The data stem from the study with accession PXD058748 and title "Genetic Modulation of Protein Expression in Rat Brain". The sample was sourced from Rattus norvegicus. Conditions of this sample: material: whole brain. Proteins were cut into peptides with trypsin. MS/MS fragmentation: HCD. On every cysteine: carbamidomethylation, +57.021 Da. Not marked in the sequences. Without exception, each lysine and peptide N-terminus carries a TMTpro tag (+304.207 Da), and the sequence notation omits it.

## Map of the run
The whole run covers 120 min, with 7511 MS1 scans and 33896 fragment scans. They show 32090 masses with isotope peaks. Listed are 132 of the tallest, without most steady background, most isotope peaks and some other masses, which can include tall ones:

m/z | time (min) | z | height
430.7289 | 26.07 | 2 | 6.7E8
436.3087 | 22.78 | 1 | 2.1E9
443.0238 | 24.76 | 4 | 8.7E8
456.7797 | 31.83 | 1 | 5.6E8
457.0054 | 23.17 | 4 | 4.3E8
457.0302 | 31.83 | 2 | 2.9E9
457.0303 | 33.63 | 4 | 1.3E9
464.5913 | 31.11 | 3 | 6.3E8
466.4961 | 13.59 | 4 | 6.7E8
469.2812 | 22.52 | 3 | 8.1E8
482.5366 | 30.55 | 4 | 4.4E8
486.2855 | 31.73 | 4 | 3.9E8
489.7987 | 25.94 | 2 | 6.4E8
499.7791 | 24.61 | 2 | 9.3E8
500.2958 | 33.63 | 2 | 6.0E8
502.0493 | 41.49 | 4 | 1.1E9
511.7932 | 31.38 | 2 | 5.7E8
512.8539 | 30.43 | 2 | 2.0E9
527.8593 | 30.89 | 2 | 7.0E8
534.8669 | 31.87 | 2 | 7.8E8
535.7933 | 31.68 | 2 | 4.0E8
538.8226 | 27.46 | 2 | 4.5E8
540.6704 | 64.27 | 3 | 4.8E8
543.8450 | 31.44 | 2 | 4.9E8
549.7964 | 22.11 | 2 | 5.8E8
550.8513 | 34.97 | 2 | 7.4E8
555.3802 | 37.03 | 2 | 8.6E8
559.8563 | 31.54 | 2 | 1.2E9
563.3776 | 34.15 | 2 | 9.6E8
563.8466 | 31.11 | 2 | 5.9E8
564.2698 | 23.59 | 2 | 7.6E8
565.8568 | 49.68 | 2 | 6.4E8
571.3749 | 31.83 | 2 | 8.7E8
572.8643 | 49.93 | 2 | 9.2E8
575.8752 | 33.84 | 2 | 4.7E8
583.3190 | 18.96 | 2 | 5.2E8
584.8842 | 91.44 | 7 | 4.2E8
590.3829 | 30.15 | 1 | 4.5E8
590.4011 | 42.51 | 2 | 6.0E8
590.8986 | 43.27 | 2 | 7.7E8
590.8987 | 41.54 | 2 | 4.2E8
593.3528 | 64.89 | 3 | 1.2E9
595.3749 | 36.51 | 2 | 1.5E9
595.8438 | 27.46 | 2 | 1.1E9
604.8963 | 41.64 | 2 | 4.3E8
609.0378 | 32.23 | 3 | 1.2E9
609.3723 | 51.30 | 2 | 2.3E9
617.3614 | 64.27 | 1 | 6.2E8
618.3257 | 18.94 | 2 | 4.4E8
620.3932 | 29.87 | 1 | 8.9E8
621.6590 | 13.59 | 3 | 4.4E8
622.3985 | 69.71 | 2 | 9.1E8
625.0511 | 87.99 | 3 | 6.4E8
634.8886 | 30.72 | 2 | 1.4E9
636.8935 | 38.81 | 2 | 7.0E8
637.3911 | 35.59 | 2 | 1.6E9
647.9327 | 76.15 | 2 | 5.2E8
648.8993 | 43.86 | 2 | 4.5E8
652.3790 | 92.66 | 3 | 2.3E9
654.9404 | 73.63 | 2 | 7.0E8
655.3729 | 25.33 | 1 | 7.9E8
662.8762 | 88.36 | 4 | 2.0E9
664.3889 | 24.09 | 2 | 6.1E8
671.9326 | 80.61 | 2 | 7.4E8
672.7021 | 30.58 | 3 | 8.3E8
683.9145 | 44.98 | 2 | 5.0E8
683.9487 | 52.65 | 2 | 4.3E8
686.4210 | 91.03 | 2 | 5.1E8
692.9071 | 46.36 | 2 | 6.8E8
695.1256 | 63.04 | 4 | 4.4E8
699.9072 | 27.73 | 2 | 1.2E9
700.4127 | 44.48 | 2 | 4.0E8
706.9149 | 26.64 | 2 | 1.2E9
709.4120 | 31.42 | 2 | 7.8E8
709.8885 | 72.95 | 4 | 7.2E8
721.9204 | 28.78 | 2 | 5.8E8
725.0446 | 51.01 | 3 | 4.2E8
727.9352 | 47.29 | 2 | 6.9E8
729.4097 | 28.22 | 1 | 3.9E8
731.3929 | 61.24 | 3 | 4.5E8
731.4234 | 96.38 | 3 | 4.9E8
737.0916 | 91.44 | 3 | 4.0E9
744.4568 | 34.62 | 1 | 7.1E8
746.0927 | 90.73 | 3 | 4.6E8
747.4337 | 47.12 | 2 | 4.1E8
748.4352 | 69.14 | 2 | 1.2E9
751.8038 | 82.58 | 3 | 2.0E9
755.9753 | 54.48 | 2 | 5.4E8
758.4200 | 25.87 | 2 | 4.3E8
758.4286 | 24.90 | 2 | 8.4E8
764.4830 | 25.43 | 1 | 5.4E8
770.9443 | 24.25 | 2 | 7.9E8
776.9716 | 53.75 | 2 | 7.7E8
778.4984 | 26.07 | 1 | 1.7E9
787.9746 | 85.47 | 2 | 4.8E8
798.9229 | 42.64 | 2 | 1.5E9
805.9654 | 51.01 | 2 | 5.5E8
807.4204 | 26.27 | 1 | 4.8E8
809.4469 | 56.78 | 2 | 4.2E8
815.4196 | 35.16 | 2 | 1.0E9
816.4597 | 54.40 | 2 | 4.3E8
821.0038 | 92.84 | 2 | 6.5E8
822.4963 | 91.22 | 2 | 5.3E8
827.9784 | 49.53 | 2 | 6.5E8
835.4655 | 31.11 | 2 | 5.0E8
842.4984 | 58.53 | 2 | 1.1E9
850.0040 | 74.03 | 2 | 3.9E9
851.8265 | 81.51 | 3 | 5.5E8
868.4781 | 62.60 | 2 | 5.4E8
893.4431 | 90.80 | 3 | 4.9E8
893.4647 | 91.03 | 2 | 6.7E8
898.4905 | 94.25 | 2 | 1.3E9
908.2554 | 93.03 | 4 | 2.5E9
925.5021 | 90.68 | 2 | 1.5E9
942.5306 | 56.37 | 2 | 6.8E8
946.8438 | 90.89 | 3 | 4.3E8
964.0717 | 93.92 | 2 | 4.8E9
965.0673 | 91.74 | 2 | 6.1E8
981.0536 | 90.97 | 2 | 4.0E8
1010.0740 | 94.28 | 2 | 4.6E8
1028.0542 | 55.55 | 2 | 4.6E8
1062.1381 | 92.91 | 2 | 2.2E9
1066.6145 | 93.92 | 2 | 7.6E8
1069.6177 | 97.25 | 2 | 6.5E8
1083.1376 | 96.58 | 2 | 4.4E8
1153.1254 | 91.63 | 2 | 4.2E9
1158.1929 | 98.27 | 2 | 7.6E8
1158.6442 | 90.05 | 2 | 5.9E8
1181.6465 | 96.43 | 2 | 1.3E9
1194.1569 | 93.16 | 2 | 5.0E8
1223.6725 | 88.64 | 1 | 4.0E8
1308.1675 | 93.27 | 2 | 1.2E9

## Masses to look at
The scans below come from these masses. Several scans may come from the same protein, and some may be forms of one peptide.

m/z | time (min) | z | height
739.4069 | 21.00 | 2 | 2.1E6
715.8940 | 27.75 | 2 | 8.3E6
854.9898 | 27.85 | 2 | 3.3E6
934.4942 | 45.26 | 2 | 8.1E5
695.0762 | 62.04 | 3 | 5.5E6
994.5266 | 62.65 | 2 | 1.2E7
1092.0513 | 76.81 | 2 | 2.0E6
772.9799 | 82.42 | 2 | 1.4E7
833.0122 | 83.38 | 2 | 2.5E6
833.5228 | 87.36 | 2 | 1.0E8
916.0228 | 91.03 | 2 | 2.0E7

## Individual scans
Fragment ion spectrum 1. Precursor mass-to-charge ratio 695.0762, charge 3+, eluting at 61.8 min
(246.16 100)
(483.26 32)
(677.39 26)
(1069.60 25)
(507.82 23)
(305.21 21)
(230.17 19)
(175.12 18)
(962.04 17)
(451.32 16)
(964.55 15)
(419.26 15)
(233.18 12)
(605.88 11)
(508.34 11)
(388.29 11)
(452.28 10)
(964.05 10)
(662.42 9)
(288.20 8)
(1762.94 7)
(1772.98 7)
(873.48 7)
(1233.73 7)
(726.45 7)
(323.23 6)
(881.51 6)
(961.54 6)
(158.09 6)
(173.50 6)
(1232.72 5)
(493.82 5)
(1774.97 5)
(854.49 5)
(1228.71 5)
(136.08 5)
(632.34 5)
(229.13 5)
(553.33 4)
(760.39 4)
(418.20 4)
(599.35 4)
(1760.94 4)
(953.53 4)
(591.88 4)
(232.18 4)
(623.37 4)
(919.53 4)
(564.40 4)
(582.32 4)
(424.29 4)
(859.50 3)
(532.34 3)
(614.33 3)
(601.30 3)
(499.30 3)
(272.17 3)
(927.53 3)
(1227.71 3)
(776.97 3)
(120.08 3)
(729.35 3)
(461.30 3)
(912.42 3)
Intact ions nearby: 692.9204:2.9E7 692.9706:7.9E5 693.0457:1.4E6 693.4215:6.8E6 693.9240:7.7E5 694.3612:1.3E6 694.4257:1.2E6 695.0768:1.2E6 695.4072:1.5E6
Proposed peptides:
  NYKPVLQTIGDAR, confident, 99%
Peak labels:
m/z 175.12: y1
m/z 246.16: y2
m/z 418.20: y4
m/z 632.34: y6
m/z 760.39: y7
m/z 873.48: y8
m/z 1069.60: y10
m/z 419.26: b1
m/z 582.32: b2
m/z 507.82: b3^2
m/z 605.88: b5^2
m/z 662.42: b6^2
m/z 726.45: b7^2
m/z 776.97: b8^2
m/z 919.53: b11^2
m/z 158.09: y1-NH3
m/z 229.13: y2-NH3
m/z 614.33: y6-H2O
m/z 499.30: b3-NH3^2
m/z 136.08: immonium Y
m/z 305.21: intact tag

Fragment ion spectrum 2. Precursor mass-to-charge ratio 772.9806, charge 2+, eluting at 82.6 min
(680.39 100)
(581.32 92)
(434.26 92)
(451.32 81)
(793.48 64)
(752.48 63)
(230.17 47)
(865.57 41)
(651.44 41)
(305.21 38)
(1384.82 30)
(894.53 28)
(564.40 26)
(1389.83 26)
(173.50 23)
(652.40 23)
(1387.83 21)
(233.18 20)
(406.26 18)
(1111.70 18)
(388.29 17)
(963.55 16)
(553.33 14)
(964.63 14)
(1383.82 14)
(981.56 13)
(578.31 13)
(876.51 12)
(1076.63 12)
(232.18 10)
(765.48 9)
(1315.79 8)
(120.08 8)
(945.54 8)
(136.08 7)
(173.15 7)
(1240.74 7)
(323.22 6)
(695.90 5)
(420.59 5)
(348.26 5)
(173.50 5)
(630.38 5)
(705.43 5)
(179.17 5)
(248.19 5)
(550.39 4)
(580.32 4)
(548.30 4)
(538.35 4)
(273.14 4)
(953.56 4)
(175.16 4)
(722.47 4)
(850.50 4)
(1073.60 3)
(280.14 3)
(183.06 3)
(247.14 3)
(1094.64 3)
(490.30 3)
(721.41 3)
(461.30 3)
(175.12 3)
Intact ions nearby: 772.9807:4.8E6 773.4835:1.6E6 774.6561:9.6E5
Proposed peptides:
  EFVITSLK, confident, 99%
Peak labels:
m/z 451.32: y1
m/z 564.40: y2
m/z 651.44: y3
m/z 752.48: y4
m/z 865.57: y5
m/z 964.63: y6
m/z 1111.70: y7
m/z 434.26: b1
m/z 581.32: b2
m/z 680.39: b3
m/z 793.48: b4
m/z 894.53: b5
m/z 981.56: b6
m/z 1094.64: b7
m/z 876.51: b5-H2O
m/z 963.55: b6-H2O
m/z 1076.63: b7-H2O
m/z 406.26: a1
m/z 553.33: a2
m/z 652.40: a3
m/z 765.48: a4
m/z 953.56: a6
m/z 247.14: internal FV
m/z 120.08: immonium F
m/z 305.21: intact tag

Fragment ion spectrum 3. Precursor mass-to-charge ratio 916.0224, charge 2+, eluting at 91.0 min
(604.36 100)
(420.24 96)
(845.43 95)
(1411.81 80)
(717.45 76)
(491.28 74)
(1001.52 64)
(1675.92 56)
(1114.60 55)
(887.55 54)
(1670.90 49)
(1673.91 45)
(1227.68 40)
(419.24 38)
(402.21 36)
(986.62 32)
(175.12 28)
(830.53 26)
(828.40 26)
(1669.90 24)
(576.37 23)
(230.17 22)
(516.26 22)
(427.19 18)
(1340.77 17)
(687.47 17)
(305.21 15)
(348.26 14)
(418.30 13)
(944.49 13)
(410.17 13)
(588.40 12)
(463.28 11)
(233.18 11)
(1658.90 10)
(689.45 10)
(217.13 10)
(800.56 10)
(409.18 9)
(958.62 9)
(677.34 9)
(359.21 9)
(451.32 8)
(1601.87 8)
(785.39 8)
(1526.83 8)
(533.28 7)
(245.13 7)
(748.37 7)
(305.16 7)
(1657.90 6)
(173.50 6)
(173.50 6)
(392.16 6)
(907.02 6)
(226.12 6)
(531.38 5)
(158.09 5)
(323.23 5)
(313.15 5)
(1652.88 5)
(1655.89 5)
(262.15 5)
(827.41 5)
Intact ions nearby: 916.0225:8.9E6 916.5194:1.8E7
Proposed peptides:
  DALLLGVPAGSNPFR, confident, 99%
Peak labels:
m/z 175.12: y1
m/z 419.24: y3
m/z 533.28: y4
m/z 677.34: y6
m/z 748.37: y7
m/z 845.43: y8
m/z 944.49: y9
m/z 1001.52: y10
m/z 1114.60: y11
m/z 1227.68: y12
m/z 1340.77: y13
m/z 1411.81: y14
m/z 420.24: b1
m/z 491.28: b2
m/z 604.36: b3
m/z 717.45: b4
m/z 830.53: b5
m/z 887.55: b6
m/z 986.62: b7
m/z 158.09: y1-NH3
m/z 305.16: y2-NH3
m/z 402.21: y3-NH3
m/z 516.26: y4-NH3
m/z 827.41: y8-H2O
m/z 828.40: y8-NH3
m/z 463.28: a2
m/z 576.37: a3
m/z 689.45: a4
m/z 958.62: a7
m/z 907.02: prec-H2O^2
m/z 217.13: internal PF-CO
m/z 226.12: internal PAG
m/z 245.13: internal PF
m/z 313.15: internal PAGS
m/z 427.19: internal PAGSN
m/z 305.21: intact tag

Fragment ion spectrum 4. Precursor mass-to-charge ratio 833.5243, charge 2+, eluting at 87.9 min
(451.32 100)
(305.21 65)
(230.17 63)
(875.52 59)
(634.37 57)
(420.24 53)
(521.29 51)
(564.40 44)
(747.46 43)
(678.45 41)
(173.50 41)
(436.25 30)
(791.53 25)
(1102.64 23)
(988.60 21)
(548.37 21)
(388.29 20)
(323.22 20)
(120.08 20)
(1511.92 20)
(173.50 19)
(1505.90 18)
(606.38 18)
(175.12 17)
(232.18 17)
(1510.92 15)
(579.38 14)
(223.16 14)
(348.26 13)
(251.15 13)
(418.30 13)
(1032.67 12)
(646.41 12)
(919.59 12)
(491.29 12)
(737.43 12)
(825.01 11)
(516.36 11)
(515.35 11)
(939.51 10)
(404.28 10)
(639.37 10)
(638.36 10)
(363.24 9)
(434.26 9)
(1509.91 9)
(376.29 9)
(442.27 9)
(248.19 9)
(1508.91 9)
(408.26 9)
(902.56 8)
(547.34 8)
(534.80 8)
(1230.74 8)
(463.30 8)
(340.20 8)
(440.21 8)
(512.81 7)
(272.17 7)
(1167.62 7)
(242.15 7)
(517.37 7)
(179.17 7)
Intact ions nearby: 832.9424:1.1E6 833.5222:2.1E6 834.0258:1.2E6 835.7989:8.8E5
Proposed peptides:
  DTILQLNLK, confident, 99%
Peak labels:
m/z 451.32: y1
m/z 564.40: y2
m/z 678.45: y3
m/z 791.53: y4
m/z 919.59: y5
m/z 1032.67: y6
m/z 420.24: b1
m/z 521.29: b2
m/z 634.37: b3
m/z 747.46: b4
m/z 875.52: b5
m/z 988.60: b6
m/z 1102.64: b7
m/z 902.56: y5-NH3
m/z 606.38: a3
m/z 825.01: prec-NH3^2
m/z 242.15: internal LQ
m/z 305.21: intact tag

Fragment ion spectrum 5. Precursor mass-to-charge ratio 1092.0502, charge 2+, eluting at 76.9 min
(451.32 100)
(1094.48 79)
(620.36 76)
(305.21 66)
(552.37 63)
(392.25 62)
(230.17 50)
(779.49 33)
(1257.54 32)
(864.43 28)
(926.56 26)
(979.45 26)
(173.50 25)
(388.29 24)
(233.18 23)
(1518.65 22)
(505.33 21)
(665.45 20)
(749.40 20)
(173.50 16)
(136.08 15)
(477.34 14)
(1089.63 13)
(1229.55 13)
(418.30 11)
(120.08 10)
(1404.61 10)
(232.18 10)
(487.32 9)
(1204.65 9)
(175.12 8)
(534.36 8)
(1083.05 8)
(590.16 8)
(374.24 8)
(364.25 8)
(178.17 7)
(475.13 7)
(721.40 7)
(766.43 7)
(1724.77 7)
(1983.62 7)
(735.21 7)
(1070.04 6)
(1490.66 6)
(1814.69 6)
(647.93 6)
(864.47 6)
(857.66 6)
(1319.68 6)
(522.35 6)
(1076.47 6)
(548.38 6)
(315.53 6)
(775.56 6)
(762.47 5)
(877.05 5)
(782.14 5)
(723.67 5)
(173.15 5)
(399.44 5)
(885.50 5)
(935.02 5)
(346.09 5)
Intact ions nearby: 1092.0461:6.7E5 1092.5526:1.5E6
Proposed peptides:
  SIDEDDDYFNLTK, confident, 99%
Peak labels:
m/z 451.32: y1
m/z 552.37: y2
m/z 665.45: y3
m/z 779.49: y4
m/z 926.56: y5
m/z 1089.63: y6
m/z 1204.65: y7
m/z 1319.68: y8
m/z 392.25: b1
m/z 505.33: b2
m/z 620.36: b3
m/z 749.40: b4
m/z 864.43: b5
m/z 979.45: b6
m/z 1094.48: b7
m/z 1257.54: b8
m/z 1404.61: b9
m/z 1518.65: b10
m/z 534.36: y2-H2O
m/z 762.47: y4-NH3
m/z 487.32: b2-H2O
m/z 1076.47: b7-H2O
m/z 364.25: a1
m/z 477.34: a2
m/z 721.40: a4
m/z 1229.55: a8
m/z 1490.66: a10
m/z 1083.05: prec-H2O^2
m/z 346.09: internal DDD
m/z 475.13: internal DEDD
m/z 120.08: immonium F
m/z 136.08: immonium Y
m/z 305.21: intact tag

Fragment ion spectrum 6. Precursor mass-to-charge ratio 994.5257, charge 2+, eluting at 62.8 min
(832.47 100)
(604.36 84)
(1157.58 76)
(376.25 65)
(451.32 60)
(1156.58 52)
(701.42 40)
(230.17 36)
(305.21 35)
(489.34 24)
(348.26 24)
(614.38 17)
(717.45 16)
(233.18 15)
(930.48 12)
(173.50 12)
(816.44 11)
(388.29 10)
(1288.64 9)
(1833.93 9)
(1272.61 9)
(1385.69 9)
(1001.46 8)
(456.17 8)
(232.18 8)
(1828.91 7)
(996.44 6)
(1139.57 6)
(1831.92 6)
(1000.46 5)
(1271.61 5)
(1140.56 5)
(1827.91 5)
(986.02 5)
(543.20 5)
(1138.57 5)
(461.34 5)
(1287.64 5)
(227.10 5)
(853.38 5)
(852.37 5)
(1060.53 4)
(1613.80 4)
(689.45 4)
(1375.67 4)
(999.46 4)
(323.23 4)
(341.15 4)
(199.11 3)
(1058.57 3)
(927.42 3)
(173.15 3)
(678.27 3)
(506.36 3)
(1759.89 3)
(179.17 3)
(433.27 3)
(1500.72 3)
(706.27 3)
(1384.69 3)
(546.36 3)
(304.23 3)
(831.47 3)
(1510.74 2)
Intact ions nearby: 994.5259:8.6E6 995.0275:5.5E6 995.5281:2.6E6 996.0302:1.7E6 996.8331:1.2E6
Proposed peptides:
  ALDLDPENDSYK, confident, 99%
Peak labels:
m/z 451.32: y1
m/z 614.38: y2
m/z 701.42: y3
m/z 816.44: y4
m/z 930.48: y5
m/z 1156.58: y7
m/z 1271.61: y8
m/z 1384.69: y9
m/z 376.25: b1
m/z 489.34: b2
m/z 604.36: b3
m/z 717.45: b4
m/z 832.47: b5
m/z 1058.57: b7
m/z 1287.64: b9
m/z 1138.57: y7-H2O
m/z 348.26: a1
m/z 461.34: a2
m/z 689.45: a4
m/z 986.02: prec-NH3^2
m/z 199.11: internal PE-CO
m/z 227.10: internal PE
m/z 341.15: internal PEN
m/z 456.17: internal DPEN
m/z 543.20: internal PENDS
m/z 706.27: internal PENDSY
m/z 305.21: intact tag
m/z 1139.57: y7-H2O iso1

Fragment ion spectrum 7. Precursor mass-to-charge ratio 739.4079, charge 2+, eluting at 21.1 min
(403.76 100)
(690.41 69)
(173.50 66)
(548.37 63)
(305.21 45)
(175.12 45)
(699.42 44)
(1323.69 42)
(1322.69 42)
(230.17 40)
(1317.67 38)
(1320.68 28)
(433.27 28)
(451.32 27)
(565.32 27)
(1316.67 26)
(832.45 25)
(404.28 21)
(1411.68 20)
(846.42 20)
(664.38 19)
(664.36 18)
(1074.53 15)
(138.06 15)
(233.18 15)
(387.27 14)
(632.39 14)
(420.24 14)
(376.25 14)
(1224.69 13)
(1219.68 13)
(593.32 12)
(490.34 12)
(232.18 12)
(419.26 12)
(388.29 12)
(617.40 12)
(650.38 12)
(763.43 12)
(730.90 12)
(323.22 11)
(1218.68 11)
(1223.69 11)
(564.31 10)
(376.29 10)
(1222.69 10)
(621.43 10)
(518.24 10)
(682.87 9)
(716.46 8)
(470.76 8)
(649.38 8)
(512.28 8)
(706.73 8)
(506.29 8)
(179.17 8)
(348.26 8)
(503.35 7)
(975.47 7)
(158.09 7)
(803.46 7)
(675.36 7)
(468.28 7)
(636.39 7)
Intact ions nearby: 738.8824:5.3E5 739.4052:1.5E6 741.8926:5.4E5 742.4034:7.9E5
Proposed peptides:
  VVEGNHTVYR, fairly confident, 90%
Peak labels:
m/z 175.12: y1
m/z 675.36: y5
m/z 846.42: y7
m/z 975.47: y8
m/z 1074.53: y9
m/z 404.28: b1
m/z 503.35: b2
m/z 632.39: b3
m/z 803.46: b5
m/z 470.76: b6^2
m/z 158.09: y1-NH3
m/z 512.28: b7-H2O^2
m/z 376.29: a1
m/z 730.90: prec-NH3^2
m/z 305.21: intact tag

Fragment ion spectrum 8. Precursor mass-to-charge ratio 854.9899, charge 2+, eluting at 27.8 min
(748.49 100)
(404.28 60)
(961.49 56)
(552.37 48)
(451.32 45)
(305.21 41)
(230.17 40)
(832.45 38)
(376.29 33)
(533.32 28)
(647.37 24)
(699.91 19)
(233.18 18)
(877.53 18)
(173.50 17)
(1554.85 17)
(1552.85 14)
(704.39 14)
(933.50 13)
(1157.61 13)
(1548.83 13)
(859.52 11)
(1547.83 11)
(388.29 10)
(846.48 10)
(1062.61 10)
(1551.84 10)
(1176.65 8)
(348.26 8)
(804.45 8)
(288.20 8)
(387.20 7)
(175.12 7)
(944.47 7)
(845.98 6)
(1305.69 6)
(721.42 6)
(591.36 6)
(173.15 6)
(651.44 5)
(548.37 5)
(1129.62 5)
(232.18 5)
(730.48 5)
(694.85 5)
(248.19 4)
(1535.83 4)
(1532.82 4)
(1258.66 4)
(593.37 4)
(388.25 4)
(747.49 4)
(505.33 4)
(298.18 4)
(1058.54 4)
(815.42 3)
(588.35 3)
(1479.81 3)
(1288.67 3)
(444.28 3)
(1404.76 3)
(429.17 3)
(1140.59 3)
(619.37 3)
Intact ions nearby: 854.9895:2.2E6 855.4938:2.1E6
Proposed peptides:
  VENGQEPVTK, confident, 99%
Peak labels:
m/z 451.32: y1
m/z 552.37: y2
m/z 651.44: y3
m/z 748.49: y4
m/z 877.53: y5
m/z 1062.61: y7
m/z 1176.65: y8
m/z 1305.69: y9
m/z 404.28: b1
m/z 533.32: b2
m/z 647.37: b3
m/z 704.39: b4
m/z 832.45: b5
m/z 961.49: b6
m/z 1058.54: b7
m/z 1157.61: b8
m/z 1258.66: b9
m/z 730.48: y4-H2O
m/z 859.52: y5-H2O
m/z 1288.67: y9-NH3
m/z 815.42: b5-NH3
m/z 944.47: b6-NH3
m/z 1140.59: b8-NH3
m/z 376.29: a1
m/z 505.33: a2
m/z 619.37: a3
m/z 804.45: a5
m/z 933.50: a6
m/z 1129.62: a8
m/z 845.98: prec-H2O^2
m/z 846.48: prec-NH3^2
m/z 298.18: internal PVT
m/z 429.17: internal ENGQ
m/z 305.21: intact tag

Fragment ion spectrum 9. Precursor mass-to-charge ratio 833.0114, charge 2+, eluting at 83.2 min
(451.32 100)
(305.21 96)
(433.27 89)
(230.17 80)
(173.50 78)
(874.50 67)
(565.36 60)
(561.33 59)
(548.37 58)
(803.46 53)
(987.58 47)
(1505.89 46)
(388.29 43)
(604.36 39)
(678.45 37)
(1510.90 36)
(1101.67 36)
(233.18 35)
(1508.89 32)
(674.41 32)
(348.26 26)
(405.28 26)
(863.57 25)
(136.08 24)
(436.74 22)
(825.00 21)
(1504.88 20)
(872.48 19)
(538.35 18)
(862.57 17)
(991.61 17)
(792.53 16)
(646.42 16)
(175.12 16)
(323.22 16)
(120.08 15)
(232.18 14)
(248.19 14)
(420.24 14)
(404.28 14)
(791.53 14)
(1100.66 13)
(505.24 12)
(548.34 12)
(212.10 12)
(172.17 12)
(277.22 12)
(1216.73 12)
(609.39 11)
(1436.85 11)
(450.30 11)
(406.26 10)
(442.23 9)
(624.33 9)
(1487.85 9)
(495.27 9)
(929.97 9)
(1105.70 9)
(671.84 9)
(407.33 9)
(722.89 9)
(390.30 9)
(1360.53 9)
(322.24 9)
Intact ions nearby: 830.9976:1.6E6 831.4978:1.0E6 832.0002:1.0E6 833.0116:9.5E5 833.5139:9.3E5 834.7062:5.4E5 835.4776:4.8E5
Proposed peptides:
  QQLEALLNK, confident, 99%
Peak labels:
m/z 451.32: y1
m/z 565.36: y2
m/z 678.45: y3
m/z 791.53: y4
m/z 862.57: y5
m/z 991.61: y6
m/z 433.27: b1
m/z 561.33: b2
m/z 674.41: b3
m/z 803.46: b4
m/z 874.50: b5
m/z 987.58: b6
m/z 1100.66: b7
m/z 548.34: y2-NH3
m/z 405.28: a1
m/z 646.42: a3
m/z 442.23: internal QLEA
m/z 305.21: intact tag

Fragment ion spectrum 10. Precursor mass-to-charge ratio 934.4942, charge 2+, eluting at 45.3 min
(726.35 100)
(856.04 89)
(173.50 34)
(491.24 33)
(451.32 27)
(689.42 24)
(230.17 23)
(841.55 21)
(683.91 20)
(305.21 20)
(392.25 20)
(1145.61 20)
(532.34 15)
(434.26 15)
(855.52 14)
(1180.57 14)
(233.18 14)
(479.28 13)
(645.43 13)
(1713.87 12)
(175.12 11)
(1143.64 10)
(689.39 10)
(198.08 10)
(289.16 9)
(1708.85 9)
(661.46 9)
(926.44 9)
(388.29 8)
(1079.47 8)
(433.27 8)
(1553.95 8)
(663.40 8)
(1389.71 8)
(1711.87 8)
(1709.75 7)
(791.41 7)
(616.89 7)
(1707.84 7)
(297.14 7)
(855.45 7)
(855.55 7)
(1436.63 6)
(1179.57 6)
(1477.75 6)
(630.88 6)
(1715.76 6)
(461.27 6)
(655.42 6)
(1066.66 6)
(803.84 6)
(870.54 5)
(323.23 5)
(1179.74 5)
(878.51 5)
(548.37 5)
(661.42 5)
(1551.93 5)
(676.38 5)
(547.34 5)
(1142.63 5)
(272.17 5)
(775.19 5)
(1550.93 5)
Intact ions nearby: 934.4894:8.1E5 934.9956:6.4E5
Proposed peptides:
  SSPLPLQDGPGPEGGR, fairly confident, 90%
Peak labels:
m/z 175.12: y1
m/z 289.16: y3
m/z 726.35: y8
m/z 1179.57: y12
m/z 1389.71: y14
m/z 392.25: b1
m/z 479.28: b2
m/z 689.42: b4
m/z 1142.63: b8
m/z 461.27: b2-H2O
m/z 661.42: a4
m/z 305.21: intact tag
Apparently also in the isolation window: ELEDATETADAMNR (2+, m/z 935.44): y4 491.24, b2 547.34, b3 676.38, b4 791.41, y10 1079.47, y13 1436.63

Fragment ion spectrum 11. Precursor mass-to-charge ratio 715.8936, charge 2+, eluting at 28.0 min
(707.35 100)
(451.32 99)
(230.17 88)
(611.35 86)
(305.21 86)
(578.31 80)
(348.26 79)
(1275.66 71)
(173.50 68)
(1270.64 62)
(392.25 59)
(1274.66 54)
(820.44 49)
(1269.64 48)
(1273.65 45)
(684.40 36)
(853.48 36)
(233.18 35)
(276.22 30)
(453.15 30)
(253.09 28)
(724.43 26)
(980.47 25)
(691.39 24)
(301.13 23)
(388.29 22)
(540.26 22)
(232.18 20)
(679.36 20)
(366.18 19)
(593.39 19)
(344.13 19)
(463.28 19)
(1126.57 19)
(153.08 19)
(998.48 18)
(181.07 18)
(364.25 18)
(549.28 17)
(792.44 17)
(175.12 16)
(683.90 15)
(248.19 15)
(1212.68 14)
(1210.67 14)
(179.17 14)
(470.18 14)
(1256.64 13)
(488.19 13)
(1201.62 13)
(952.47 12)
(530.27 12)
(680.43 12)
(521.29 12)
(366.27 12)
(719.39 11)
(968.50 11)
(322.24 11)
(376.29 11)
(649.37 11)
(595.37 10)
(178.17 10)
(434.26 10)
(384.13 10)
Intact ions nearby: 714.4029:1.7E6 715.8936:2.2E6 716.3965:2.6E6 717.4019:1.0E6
Proposed peptides:
  SADEICK, confident, 99%
Peak labels:
m/z 451.32: y1
m/z 611.35: y2
m/z 724.43: y3
m/z 853.48: y4
m/z 968.50: y5
m/z 392.25: b1
m/z 463.28: b2
m/z 578.31: b3
m/z 707.35: b4
m/z 820.44: b5
m/z 980.47: b6
m/z 364.25: a1
m/z 679.36: a4
m/z 792.44: a5
m/z 952.47: a6
m/z 305.21: intact tag

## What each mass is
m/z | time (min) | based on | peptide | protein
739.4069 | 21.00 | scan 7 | VVEGNHTVYR | Cyth1
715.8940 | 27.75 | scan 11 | SADEICK | Fmnl2
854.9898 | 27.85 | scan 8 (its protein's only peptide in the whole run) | VENGQEPVTK | Adar (rests on one peptide)
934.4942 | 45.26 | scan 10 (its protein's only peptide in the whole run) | SSPLPLQDGPGPEGGR | Coro7 (rests on one peptide)
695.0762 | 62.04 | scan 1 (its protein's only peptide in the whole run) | NYKPVLQTIGDAR | Nceh1 (rests on one peptide)
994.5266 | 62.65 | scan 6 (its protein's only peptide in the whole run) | ALDLDPENDSYK | Sgtb (rests on one peptide)
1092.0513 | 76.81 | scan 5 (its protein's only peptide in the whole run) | SIDEDDDYFNLTK | Cpped1 (rests on one peptide)
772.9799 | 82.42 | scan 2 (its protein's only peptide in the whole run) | EFVITSLK | Atp13a1 (rests on one peptide)
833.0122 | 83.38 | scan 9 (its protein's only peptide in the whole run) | QQLEALLNK | Naa38 (rests on one peptide)
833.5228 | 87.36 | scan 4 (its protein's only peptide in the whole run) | DTILQLNLK | Gna11 (or a close relative) (rests on one peptide)
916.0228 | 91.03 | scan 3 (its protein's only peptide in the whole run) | DALLLGVPAGSNPFR | Gng10 (rests on one peptide)